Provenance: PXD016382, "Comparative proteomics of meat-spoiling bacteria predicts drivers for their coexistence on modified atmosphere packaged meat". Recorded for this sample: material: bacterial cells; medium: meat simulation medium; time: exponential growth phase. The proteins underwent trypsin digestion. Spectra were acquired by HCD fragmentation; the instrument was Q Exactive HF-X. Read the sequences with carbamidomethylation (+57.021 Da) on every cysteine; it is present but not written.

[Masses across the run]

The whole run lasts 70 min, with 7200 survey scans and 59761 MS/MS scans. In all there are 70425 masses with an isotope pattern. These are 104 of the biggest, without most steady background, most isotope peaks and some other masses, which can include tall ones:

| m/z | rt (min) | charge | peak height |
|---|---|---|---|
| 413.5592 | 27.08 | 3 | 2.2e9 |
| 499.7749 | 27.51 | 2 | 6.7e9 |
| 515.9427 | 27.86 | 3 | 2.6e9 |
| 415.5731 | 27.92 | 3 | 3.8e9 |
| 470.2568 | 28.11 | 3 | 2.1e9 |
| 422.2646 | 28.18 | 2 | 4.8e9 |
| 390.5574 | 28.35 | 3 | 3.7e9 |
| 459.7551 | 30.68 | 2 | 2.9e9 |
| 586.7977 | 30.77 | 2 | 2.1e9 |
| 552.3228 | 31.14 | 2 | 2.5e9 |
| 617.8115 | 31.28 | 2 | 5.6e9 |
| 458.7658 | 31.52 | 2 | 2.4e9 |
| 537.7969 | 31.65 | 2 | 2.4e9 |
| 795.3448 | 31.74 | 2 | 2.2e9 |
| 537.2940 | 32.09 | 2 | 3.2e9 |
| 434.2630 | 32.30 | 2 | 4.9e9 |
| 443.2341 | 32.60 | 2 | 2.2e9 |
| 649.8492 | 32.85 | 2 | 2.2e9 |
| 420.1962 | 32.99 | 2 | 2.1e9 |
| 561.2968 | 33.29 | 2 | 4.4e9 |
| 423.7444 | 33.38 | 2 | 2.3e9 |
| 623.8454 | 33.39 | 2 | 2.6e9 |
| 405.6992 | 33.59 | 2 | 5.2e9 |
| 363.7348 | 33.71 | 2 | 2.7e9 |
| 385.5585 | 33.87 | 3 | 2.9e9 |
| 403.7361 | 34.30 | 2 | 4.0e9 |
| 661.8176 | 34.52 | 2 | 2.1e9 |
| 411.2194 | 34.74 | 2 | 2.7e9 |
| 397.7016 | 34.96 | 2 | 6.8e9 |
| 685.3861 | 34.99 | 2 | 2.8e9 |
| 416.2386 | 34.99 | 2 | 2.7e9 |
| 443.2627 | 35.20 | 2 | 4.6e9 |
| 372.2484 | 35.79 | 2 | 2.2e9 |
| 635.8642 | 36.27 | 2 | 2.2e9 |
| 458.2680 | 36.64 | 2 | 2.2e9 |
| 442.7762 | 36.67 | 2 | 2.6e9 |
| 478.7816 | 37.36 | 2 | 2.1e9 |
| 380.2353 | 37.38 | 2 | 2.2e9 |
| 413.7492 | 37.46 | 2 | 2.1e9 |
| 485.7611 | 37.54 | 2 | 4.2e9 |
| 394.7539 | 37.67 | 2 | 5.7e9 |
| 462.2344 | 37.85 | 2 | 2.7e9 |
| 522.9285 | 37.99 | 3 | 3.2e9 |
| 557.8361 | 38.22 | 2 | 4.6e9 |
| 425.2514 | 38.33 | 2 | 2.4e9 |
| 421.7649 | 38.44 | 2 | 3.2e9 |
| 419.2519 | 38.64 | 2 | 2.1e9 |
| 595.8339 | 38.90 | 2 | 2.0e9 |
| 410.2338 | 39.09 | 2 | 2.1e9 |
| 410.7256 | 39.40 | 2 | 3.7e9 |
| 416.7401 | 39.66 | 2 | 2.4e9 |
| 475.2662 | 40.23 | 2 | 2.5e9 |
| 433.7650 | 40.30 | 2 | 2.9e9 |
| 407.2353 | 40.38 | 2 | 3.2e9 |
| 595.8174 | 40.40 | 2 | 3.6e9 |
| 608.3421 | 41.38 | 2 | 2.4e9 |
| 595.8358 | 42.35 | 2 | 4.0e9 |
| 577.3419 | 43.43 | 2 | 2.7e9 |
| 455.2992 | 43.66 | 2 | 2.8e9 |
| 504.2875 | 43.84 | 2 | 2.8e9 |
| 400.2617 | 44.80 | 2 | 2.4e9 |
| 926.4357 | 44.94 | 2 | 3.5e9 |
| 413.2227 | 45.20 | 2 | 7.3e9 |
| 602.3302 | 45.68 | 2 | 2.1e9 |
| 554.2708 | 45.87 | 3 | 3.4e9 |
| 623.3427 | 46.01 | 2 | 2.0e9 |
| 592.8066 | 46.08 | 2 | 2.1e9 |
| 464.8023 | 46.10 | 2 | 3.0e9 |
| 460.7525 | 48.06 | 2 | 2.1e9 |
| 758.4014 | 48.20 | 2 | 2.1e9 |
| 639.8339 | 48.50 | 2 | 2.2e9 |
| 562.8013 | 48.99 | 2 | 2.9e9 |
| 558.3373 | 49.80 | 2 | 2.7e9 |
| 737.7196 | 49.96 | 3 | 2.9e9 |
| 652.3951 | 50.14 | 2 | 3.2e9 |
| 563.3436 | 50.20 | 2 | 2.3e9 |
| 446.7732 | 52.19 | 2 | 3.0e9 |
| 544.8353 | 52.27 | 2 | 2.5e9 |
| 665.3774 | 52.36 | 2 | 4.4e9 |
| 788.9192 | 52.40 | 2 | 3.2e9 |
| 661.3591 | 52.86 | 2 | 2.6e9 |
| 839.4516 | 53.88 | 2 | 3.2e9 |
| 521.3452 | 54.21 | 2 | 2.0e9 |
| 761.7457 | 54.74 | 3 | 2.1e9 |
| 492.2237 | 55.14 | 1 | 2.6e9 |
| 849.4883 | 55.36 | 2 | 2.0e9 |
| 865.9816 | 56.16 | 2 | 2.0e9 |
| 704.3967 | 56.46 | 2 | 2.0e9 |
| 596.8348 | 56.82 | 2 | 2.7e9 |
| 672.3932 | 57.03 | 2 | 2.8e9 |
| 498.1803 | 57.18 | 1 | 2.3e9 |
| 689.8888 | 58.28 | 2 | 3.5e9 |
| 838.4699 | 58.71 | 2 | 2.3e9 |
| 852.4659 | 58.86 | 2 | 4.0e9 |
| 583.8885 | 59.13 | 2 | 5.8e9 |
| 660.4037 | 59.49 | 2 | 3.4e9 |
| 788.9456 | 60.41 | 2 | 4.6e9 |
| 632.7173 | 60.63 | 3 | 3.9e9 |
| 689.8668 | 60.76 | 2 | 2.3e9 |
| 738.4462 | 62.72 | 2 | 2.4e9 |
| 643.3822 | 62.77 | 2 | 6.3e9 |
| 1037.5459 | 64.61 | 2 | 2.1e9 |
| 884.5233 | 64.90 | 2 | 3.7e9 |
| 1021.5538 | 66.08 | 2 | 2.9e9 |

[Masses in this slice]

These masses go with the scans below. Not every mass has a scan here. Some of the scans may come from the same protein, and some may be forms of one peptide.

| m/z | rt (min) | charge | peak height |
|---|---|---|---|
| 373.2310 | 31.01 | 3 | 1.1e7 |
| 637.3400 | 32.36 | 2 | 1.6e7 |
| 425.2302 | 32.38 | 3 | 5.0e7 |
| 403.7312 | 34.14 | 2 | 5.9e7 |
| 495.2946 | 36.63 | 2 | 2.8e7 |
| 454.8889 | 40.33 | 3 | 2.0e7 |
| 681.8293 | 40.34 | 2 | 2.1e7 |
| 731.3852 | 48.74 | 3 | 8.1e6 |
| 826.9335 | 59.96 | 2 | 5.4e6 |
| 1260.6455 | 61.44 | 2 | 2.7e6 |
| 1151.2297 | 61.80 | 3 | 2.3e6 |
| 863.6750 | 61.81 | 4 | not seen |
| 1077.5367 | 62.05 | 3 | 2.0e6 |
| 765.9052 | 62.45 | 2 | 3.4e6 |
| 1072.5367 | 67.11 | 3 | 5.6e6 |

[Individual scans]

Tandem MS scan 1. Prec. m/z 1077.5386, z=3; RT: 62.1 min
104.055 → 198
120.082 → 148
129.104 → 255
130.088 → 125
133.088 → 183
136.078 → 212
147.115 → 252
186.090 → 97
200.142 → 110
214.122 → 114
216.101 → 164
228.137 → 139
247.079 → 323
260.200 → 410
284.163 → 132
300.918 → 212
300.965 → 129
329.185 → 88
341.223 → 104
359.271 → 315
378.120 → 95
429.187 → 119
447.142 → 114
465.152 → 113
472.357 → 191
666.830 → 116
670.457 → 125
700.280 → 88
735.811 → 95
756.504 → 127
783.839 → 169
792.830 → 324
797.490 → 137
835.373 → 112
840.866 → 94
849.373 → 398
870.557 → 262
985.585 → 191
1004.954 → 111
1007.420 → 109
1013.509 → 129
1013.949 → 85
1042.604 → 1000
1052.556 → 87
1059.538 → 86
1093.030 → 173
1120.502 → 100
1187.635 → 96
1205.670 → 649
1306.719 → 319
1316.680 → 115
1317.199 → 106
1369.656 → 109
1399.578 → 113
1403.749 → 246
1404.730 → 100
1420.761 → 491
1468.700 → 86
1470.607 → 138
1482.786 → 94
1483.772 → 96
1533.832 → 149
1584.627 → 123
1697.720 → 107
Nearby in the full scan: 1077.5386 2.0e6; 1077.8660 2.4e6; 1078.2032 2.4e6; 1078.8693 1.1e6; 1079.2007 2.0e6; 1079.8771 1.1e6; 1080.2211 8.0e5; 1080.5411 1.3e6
Assigned peaks: 147.115 is y1; 260.200 is y2; 359.271 is y3; 472.357 is y4; 756.504 is y7; 870.557 is y8; 985.585 is y9; 1042.604 is y10; 1205.670 is y11; 1306.719 is y12; 1420.761 is y13; 1533.832 is y14; 247.079 is b2; 378.120 is b3; 465.152 is b4; 1399.578 is b11; 700.280 is b11^2; 1470.607 is b12; 735.811 is b12^2; 792.830 is b13^2; 1697.720 is b14; 849.373 is b14^2; 129.104 is y1-18; 130.088 is y1-17; 1403.749 is y13-17; 447.142 is b4-18; 840.866 is b14-17^2; 1004.954 is b17-17^2; 186.090 is int. AN; 200.142 is int. NL-28; 216.101 is int. NT; 228.137 is int. NL; 329.185 is int. LNT; 341.223 is int. NLL; 104.055 is M immonium; 136.078 is Y immonium
Best match: MDMSLTM(ox)CHLYANLLNTYGDNGNLLVLK (very likely, 90%)
Source protein: Lipid II isoglutaminyl synthase (glutamine-hydrolyzing) subunit GatD (gatD, A0A2X0RZ09)

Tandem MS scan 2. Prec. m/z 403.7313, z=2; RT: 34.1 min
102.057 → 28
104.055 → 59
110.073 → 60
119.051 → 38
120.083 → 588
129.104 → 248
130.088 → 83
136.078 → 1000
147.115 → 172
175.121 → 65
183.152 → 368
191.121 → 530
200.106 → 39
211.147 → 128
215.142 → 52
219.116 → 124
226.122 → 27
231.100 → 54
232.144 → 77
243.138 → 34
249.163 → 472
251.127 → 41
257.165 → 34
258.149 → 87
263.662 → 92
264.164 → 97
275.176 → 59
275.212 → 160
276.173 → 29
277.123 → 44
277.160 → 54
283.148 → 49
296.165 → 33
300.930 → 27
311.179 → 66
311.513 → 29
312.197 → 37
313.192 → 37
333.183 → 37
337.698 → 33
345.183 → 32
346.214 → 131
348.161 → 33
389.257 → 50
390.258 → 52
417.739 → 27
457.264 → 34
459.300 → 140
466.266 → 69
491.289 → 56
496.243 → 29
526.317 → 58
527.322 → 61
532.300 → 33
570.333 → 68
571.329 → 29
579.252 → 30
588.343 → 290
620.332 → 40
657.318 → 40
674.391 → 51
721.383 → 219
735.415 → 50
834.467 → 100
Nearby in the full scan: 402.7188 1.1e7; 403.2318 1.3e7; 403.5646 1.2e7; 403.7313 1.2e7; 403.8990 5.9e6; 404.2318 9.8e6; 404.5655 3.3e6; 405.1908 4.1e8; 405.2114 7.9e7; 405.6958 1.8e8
Assigned peaks: 147.115 is y1; 275.176 is y2; 346.214 is y3; 459.300 is y4; 588.343 is y5; 735.415 is y6; 219.116 is b2; 348.161 is b3; 129.104 is y1-18; 130.088 is y1-17; 257.165 is y2-18; 258.149 is y2-17; 570.333 is y5-18; 191.121 is a2; 313.192 is int. IAQ; 102.057 is E immonium; 120.083 is F immonium
Best match: AFEIAQK (near certain, 99%)
Source protein: Protein DltD (dltD, A0A291KH91)
Likely co-fragmented peptide: YLPLTETDKK (3+, m/z 403.23): 275.212 is y2; 277.160 is b2; 491.289 is y4; 620.332 is y5; 721.383 is y6; 834.467 is y7

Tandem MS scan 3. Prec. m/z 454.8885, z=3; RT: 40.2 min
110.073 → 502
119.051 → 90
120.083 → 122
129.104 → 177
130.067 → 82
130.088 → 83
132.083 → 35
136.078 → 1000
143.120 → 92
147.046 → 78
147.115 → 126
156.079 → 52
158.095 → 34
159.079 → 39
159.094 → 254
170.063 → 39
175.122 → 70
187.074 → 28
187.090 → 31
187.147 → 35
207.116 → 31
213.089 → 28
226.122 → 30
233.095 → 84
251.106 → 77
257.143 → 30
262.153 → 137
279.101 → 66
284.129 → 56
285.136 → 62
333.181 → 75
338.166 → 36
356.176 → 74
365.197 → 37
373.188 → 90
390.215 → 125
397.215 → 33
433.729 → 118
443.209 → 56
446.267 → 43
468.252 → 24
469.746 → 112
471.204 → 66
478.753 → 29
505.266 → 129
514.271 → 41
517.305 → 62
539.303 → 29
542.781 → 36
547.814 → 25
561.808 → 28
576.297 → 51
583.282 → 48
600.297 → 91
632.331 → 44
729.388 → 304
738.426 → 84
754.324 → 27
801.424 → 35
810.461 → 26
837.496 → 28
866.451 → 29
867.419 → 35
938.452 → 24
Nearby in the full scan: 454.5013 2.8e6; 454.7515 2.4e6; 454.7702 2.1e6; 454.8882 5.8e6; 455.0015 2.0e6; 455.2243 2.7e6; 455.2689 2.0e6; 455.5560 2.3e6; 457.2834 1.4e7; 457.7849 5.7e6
Assigned peaks: 147.115 is y1; 333.181 is y3; 446.267 is y4; 517.305 is y5; 632.331 is y6; 729.388 is y7; 365.197 is y7^2; 866.451 is y8; 433.729 is y8^2; 542.781 is y10^2; 600.297 is y11^2; 279.101 is b2; 129.104 is y1-18; 130.088 is y1-17; 251.106 is a2; 159.079 is int. DA-28; 187.074 is int. DA; 213.089 is int. PD; 257.143 is int. FH-28; 284.129 is int. PDA; 285.136 is int. FH; 356.176 is int. AFH; 397.215 is int. PDAL; 468.252 is int. PDALA; 471.204 is int. DAFH; 583.282 is int. PDALAD; 110.073 is H immonium; 120.083 is F immonium; 136.078 is Y immonium
Best match: YDAFHPDALADK (near certain, 99%)
Source protein: Protein DltD (dltD, A0A291KH91)

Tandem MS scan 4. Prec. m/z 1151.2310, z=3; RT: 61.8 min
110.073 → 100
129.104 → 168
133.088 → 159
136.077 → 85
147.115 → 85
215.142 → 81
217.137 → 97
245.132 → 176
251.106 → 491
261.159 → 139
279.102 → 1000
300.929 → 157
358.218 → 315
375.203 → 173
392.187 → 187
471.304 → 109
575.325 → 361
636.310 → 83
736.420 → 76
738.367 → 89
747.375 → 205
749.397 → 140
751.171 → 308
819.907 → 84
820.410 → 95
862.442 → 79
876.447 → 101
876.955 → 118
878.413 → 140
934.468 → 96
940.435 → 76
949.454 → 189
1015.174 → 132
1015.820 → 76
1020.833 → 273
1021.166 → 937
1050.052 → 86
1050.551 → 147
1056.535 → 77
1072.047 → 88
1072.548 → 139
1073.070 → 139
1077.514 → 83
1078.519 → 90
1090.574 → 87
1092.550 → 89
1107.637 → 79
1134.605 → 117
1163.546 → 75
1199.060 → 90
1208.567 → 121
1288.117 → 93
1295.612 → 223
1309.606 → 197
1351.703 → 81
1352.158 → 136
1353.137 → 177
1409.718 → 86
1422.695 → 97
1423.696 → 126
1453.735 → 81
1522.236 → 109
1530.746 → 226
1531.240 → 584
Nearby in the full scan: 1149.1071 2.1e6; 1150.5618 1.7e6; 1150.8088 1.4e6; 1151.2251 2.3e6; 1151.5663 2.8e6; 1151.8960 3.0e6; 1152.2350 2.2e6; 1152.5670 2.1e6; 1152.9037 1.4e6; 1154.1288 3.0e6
Assigned peaks: 147.115 is y1; 261.159 is y2; 375.203 is y3; 575.325 is y5; 747.375 is y7; 878.413 is y8; 949.454 is y9; 1077.514 is y10; 1208.567 is y11; 1309.606 is y12; 1422.695 is y13; 1295.612 is y24^2; 1352.158 is y25^2; 1530.746 is y28^2; 1020.833 is y28^3; 279.102 is b2; 392.187 is b3; 636.310 is b5; 749.397 is b6; 1072.047 is b19^2; 129.104 is y1-18; 1522.236 is y28-17^2; 251.106 is a2; 215.142 is int. LT; 217.137 is int. PF-28; 245.132 is int. PF; 358.218 is int. IPF; 471.304 is int. IPFL; 110.073 is H immonium; 136.077 is Y immonium; 1021.166 is y28^3 M+1; 1072.548 is b19^2 M+1; 1078.519 is y10 M+1; 1423.696 is y13 M+1; 1531.240 is y28^2 M+1
Best match: DYIPFLIGHAGTESLDHYLTMQAMGDSLNNK (near certain, 99%)
Source protein: Protein DltD (dltD, A0A291KH91)

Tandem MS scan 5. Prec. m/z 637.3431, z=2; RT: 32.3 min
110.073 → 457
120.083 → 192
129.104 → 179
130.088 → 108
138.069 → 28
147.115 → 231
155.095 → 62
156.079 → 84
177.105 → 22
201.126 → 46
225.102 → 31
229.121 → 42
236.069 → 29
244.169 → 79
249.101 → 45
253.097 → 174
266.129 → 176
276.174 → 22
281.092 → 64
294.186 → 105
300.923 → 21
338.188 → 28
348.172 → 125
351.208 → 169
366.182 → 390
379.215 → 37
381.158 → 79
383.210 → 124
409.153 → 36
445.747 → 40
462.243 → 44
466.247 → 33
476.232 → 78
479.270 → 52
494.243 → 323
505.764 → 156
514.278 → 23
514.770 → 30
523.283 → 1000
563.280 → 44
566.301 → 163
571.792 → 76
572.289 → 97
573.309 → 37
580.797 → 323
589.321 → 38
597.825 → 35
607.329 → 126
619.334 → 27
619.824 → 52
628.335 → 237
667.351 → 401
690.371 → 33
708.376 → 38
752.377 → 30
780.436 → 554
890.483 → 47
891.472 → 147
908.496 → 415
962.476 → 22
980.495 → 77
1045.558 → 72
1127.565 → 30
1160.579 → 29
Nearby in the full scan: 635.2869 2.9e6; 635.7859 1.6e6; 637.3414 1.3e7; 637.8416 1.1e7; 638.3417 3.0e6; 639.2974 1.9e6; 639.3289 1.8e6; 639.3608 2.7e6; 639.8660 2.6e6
Assigned peaks: 147.115 is y1; 294.186 is y2; 351.208 is y3; 479.270 is y4; 566.301 is y5; 667.351 is y6; 780.436 is y7; 908.496 is y8; 1045.558 is y9; 523.283 is y9^2; 1160.579 is y10; 580.797 is y10^2; 229.121 is b2; 366.182 is b3; 494.243 is b4; 607.329 is b5; 708.376 is b6; 980.495 is b9; 1127.565 is b10; 129.104 is y1-18; 130.088 is y1-17; 276.174 is y2-18; 462.243 is y4-17; 890.483 is y8-18; 891.472 is y8-17; 445.747 is y8-18^2; 514.278 is y9-18^2; 514.770 is y9-17^2; 571.792 is y10-18^2; 572.289 is y10-17^2; 348.172 is b3-18; 476.232 is b4-18; 589.321 is b5-18; 690.371 is b6-18; 962.476 is b9-18; 201.126 is a2; 338.188 is a3; 466.247 is a4; 628.335 is precursor-18^2; 225.102 is int. DH-28; 253.097 is int. DH; 266.129 is int. HQ; 379.215 is int. HQI; 381.158 is int. DHQ; 110.073 is H immonium; 120.083 is F immonium
Best match: IDHQITSQGFK (near certain, 99%)
Source protein: Protein DltD (dltD, A0A291KH91)

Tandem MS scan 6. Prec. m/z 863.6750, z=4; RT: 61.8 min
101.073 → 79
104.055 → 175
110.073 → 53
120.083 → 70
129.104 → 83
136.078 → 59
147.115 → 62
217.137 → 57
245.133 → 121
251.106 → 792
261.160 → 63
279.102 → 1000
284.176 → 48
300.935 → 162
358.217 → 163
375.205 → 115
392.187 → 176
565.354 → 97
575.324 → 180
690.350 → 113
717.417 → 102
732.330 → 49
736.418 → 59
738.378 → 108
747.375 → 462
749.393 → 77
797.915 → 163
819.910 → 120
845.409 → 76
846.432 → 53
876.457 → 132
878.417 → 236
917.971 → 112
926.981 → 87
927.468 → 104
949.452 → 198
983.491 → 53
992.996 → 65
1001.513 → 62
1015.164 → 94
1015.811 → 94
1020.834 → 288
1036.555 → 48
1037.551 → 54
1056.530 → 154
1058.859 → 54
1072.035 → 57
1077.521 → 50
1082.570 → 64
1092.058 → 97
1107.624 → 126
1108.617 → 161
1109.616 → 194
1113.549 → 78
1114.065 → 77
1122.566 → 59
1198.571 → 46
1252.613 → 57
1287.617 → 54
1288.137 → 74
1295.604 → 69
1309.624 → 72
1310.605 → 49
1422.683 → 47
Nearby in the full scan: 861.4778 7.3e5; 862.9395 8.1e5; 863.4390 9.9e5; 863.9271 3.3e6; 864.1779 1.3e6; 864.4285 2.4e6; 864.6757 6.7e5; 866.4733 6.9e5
The same neutral mass as scan 4, in a different charge state and at about the same time. The peaks in common include that scan's y7, y8, y9, y10, y12, y13, y24^2 and y28^3.
Assigned peaks: 147.115 is y1; 261.160 is y2; 375.205 is y3; 575.324 is y5; 690.350 is y6; 747.375 is y7; 878.417 is y8; 949.452 is y9; 1077.521 is y10; 1309.624 is y12; 1422.683 is y13; 1198.571 is y22^2; 1295.604 is y24^2; 1020.834 is y28^3; 279.102 is b2; 392.187 is b3; 749.393 is b6; 1072.035 is b19^2; 1122.566 is b20^2; 1287.617 is b23^2; 129.104 is y1-18; 1113.549 is b20-18^2; 251.106 is a2; 217.137 is int. PF-28; 245.133 is int. PF; 358.217 is int. IPF; 101.073 is Q immonium; 104.055 is M immonium; 110.073 is H immonium; 120.083 is F immonium; 136.078 is Y immonium
Best match: DYIPFLIGHAGTESLDHYLTMQAMGDSLNNK (near certain, 99%)
Source protein: Protein DltD (dltD, A0A291KH91)

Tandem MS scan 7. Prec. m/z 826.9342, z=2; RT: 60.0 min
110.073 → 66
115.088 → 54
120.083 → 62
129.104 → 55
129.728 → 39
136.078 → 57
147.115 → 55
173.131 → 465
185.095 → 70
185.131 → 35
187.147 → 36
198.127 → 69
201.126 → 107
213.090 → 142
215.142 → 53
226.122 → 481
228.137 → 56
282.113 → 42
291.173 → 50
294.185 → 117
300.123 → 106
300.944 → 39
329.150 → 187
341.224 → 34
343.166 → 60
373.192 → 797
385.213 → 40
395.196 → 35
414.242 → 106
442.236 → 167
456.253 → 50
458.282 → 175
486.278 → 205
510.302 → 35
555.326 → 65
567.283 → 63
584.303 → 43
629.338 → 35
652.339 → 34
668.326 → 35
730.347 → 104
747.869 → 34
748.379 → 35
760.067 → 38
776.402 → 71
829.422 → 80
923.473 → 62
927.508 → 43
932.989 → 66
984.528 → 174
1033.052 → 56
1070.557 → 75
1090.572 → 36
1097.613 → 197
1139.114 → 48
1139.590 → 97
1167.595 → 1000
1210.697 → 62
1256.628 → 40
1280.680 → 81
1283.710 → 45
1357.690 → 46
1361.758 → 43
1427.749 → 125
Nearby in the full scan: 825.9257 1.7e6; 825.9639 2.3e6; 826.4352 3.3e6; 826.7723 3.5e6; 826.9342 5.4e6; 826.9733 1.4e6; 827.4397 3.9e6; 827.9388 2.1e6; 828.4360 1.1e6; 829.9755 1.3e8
Assigned peaks: 776.402 is y7; 923.473 is y8; 1167.595 is y10; 584.303 is y10^2; 1280.680 is y11; 1427.749 is y12; 226.122 is b2; 373.192 is b3; 486.278 is b4; 198.127 is a2; 458.282 is a4; 120.083 is F immonium
Best match: PQFIPFFGSSELQR (likely, 80%); or anything else (long shot, 20%)
Source protein: Protein DltD (dltD, A0A291KH91), if the peptide is right

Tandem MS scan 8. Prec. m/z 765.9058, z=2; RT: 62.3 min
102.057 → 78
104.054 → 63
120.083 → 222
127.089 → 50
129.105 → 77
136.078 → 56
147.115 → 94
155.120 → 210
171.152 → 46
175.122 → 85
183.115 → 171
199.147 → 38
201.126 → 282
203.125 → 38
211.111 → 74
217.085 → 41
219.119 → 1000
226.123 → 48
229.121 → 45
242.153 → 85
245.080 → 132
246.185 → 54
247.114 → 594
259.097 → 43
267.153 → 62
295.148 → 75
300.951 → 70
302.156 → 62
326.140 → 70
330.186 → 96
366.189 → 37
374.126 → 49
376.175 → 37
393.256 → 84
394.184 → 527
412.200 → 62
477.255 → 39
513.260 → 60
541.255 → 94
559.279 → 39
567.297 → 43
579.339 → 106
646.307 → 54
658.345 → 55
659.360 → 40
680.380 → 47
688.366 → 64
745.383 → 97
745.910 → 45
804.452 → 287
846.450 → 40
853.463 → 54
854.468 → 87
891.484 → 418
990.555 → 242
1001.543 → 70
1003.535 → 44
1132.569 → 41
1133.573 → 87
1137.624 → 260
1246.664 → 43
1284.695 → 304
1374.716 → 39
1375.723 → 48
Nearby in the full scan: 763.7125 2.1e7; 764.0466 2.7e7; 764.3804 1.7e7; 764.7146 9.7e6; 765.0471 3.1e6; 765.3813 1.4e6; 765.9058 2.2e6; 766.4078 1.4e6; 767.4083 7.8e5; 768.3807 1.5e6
Assigned peaks: 147.115 is y1; 246.185 is y2; 393.256 is y3; 579.339 is y4; 804.452 is y6; 891.484 is y7; 990.555 is y8; 1137.624 is y9; 1284.695 is y10; 247.114 is b2; 394.184 is b3; 541.255 is b4; 129.105 is y1-18; 183.115 is b2-64; 330.186 is b3-64; 376.175 is b3-18; 477.255 is b4-64; 219.119 is a2; 366.189 is a3; 513.260 is a4; 226.123 is int. PQ; 267.153 is int. FF-28; 295.148 is int. FF; 658.345 is int. PQWFV; 104.054 is M immonium; 120.083 is F immonium
Best match: M(ox)VFFVSPQWFVK (near certain, 99%)
Source protein: Protein DltD (dltD, A0A291KH91)

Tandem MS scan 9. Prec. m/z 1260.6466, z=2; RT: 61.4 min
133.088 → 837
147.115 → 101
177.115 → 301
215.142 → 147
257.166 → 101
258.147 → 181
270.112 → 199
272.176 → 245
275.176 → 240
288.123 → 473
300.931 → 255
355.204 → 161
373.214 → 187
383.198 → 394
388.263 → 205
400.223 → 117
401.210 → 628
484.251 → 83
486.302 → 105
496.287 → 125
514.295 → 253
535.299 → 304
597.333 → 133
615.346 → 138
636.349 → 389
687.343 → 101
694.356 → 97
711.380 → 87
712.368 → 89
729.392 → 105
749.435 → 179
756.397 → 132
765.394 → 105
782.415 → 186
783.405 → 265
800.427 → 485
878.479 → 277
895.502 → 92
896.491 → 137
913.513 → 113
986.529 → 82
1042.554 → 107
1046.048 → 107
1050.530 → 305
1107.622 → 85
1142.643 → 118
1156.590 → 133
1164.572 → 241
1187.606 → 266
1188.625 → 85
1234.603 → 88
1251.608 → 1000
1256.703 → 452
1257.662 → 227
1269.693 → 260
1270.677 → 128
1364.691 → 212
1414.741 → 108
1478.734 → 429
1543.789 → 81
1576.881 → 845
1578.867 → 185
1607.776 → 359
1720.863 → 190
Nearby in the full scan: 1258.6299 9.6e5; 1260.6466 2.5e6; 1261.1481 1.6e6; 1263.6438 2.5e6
Assigned peaks: 147.115 is y1; 275.176 is y2; 388.263 is y3; 535.299 is y4; 636.349 is y5; 749.435 is y6; 878.479 is y7; 1050.530 is y9; 1164.572 is y10; 1251.608 is y11; 1364.691 is y12; 1478.734 is y13; 1607.776 is y14; 1720.863 is y15; 288.123 is b3; 401.210 is b4; 514.295 is b5; 615.346 is b6; 729.392 is b7; 800.427 is b8; 913.513 is b9; 1042.554 is b10; 1156.590 is b11; 1269.693 is b12; 257.166 is y2-18; 258.147 is y2-17; 986.529 is y9-64; 1187.606 is y11-64; 1414.741 is y13-64; 1543.789 is y14-64; 270.112 is b3-18; 383.198 is b4-18; 496.287 is b5-18; 597.333 is b6-18; 711.380 is b7-18; 712.368 is b7-17; 782.415 is b8-18; 783.405 is b8-17; 895.502 is b9-18; 896.491 is b9-17; 373.214 is a4; 486.302 is a5; 215.142 is int. TI; 400.223 is int. ITNA
Best match: ADTIITNALENISNGDELTM(ox)IQK (near certain, 99%)
Source protein: Protein DltD (dltD, A0A291KH91)

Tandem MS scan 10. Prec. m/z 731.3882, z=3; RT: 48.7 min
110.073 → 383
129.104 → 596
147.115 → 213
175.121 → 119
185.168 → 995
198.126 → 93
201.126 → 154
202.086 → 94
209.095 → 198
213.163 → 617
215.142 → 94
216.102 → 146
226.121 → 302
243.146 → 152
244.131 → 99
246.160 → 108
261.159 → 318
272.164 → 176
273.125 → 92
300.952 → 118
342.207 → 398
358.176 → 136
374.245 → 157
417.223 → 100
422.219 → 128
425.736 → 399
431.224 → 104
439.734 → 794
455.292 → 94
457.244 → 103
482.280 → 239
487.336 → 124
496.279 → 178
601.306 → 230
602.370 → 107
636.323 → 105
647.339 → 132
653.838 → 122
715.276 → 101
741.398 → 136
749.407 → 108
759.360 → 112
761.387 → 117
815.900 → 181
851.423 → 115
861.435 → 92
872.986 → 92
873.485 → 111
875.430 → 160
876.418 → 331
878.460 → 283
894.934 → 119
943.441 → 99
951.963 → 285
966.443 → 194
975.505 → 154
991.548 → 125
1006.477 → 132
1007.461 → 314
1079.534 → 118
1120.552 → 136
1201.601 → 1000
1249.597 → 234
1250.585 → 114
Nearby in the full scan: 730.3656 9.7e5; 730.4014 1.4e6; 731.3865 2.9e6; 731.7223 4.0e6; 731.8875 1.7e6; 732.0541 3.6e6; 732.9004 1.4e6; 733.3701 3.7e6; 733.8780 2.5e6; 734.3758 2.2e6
Assigned peaks: 147.115 is y1; 261.159 is y2; 374.245 is y3; 487.336 is y4; 1201.601 is y10; 601.306 is y10^2; 975.505 is y17^2; 243.146 is b2; 358.176 is b3; 457.244 is b4; 741.398 is b7; 878.460 is b8; 439.734 is b8^2; 991.548 is b9; 496.279 is b9^2; 129.104 is y1-18; 244.131 is y2-17; 226.121 is b2-17; 861.435 is b8-17; 431.224 is b8-17^2; 342.207 is int. DIL; 422.219 is int. IGNH; 715.276 is int. PDNSWD; 110.073 is H immonium
Best match: NKDVIGNHIPDNSWDILNK (near certain, 99%)
Source protein: Protein DltD (dltD, A0A291KH91)

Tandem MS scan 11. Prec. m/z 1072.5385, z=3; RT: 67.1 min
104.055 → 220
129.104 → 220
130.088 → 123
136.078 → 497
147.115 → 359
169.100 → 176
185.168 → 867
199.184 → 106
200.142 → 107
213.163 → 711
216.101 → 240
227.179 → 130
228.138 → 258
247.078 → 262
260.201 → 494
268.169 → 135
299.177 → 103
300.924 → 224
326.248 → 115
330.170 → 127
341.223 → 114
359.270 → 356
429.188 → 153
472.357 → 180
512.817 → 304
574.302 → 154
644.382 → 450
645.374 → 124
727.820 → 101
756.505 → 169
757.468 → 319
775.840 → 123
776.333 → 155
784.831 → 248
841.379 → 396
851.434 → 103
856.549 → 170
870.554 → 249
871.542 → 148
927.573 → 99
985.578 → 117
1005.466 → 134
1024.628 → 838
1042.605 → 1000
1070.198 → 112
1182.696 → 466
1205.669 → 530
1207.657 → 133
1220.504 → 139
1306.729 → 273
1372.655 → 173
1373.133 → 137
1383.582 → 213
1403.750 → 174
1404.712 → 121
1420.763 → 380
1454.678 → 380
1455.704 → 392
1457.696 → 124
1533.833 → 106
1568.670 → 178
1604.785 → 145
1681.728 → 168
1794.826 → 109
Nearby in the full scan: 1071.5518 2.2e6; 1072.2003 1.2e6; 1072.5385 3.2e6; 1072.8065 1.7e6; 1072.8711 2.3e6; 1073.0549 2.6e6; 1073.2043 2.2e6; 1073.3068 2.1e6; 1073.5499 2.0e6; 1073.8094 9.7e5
Assigned peaks: 147.115 is y1; 260.201 is y2; 359.270 is y3; 472.357 is y4; 756.505 is y7; 870.554 is y8; 985.578 is y9; 1042.605 is y10; 1205.669 is y11; 1306.729 is y12; 1420.763 is y13; 1533.833 is y14; 247.078 is b2; 1220.504 is b10; 1383.582 is b11; 1568.670 is b13; 784.831 is b13^2; 1681.728 is b14; 841.379 is b14^2; 1794.826 is b15; 1005.466 is b17^2; 129.104 is y1-18; 130.088 is y1-17; 1403.750 is y13-17; 299.177 is int. ANL; 326.248 is int. LLV; 341.223 is int. NLL; 104.055 is M immonium; 136.078 is Y immonium
Best match: MDMSLTMCHLYANLLNTYGDNGNLLVLK isolated at M+1 (near certain, 99%)
Source protein: Lipid II isoglutaminyl synthase (glutamine-hydrolyzing) subunit GatD (gatD, A0A2X0RZ09)

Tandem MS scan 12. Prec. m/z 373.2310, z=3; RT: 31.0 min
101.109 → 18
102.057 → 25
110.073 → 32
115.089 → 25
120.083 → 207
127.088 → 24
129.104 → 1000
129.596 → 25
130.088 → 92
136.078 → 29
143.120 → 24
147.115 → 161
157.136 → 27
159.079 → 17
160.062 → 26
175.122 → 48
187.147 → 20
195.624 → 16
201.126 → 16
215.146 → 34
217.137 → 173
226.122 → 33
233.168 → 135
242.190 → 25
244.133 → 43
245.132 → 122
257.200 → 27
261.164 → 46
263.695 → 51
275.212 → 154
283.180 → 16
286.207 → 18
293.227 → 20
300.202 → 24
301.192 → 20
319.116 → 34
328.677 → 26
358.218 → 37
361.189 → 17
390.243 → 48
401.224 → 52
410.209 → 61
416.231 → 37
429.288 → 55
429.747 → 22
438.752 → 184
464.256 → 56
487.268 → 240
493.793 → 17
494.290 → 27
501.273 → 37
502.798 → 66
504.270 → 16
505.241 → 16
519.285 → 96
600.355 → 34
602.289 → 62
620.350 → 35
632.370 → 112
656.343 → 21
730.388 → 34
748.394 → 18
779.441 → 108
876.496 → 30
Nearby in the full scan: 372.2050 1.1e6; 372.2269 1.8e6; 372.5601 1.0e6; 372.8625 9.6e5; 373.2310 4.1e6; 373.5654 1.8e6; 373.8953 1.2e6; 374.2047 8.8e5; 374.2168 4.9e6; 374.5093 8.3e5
Assigned peaks: 147.115 is y1; 275.212 is y2; 390.243 is y3; 195.624 is y3^2; 519.285 is y4; 632.370 is y5; 779.441 is y6; 876.496 is y7; 438.752 is y7^2; 502.798 is y8^2; 242.190 is b2; 300.202 is b5^2; 129.104 is y1-18; 130.088 is y1-17; 257.200 is y2-18; 129.596 is y2-17^2; 501.273 is y4-18; 429.747 is y7-18^2; 493.793 is y8-18^2; 494.290 is y8-17^2; 358.218 is int. PFL; 602.289 is int. PFLED; 730.388 is int. PFLEDK; 101.109 is K immonium; 102.057 is E immonium; 120.083 is F immonium
Best match: IKPFLEDKK (near certain, 99%)
Source protein: Protein DltD (dltD, A0A291KH91)

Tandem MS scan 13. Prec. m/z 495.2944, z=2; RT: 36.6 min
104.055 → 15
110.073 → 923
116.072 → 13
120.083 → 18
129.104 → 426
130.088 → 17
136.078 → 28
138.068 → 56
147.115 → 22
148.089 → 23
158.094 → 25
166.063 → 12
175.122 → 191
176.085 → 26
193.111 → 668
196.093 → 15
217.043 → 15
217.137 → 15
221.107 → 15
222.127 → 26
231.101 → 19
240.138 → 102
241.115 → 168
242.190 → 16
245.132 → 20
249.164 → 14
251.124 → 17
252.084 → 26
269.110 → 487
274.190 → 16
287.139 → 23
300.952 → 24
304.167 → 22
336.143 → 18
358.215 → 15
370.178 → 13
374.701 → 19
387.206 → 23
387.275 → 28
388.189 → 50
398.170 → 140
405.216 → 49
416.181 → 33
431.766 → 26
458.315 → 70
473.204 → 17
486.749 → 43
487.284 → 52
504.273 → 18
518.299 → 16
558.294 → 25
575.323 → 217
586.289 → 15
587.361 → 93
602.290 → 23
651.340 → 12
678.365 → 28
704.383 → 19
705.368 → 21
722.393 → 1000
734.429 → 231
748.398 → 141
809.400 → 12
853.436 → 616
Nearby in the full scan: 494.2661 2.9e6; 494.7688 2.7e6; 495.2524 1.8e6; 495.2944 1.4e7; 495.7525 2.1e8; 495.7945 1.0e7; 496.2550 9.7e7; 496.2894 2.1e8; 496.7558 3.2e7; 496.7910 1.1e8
Compared with scan 12, this peptide measures about 128.10 Da lighter. Recurring here: scan 12's b2 and y1. Moved by the same mass, divided by the ion's charge: scan 12's y5 to 504.273 (y4 here), y6 to 651.340 (y5 here), y7 to 748.398 (y6 here), y7^2 to 374.701 (y6^2 here).
Assigned peaks: 147.115 is y1; 504.273 is y4; 651.340 is y5; 748.398 is y6; 374.701 is y6^2; 242.190 is b2; 129.104 is y1-18; 130.088 is y1-17; 120.083 is F immonium
Best match: IKPFLEDK (very likely, 90%)
Source protein: Protein DltD (dltD, A0A291KH91)
Likely co-fragmented peptide: HMFGITER (2+, m/z 495.75): 175.122 is y1; 269.110 is b2; 304.167 is y2; 405.216 is y3; 416.181 is b3; 473.204 is b4; 518.299 is y4; 575.323 is y5; 586.289 is b5; 722.393 is y6; 853.436 is y7

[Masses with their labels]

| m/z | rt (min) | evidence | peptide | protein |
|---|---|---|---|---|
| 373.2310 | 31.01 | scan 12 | IKPFLEDKK | dltD |
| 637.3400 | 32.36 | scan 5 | IDHQITSQGFK | dltD |
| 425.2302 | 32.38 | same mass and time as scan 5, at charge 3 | IDHQITSQGFK | dltD |
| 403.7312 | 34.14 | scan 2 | AFEIAQK | dltD |
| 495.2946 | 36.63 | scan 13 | IKPFLEDK | dltD |
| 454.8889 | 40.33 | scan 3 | YDAFHPDALADK | dltD |
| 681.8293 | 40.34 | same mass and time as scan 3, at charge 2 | YDAFHPDALADK | dltD |
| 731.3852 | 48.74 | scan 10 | NKDVIGNHIPDNSWDILNK | dltD |
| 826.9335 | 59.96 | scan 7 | PQFIPFFGSSELQR (uncertain) | dltD, if the peptide is right |
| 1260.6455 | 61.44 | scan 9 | ADTIITNALENISNGDELTM(ox)IQK | dltD |
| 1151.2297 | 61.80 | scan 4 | DYIPFLIGHAGTESLDHYLTMQAMGDSLNNK | dltD |
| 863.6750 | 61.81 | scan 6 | DYIPFLIGHAGTESLDHYLTMQAMGDSLNNK | dltD |
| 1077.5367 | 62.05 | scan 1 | MDMSLTM(ox)CHLYANLLNTYGDNGNLLVLK | gatD |
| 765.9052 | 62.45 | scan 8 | M(ox)VFFVSPQWFVK | dltD |
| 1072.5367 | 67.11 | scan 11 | MDMSLTMCHLYANLLNTYGDNGNLLVLK isolated at M+1 | gatD |

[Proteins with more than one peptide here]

- Scans 2, 3, 4, 5, 6, 8, 9, 10, 12 and 13: 9 peptides of Protein DltD (dltD, A0A291KH91). These scans cover residues 76-87, 91-121, 123-134, 180-202, 215-233, 251-257, 343-353 and 385-393 of its 414 residues. Scan 7 may belong here too.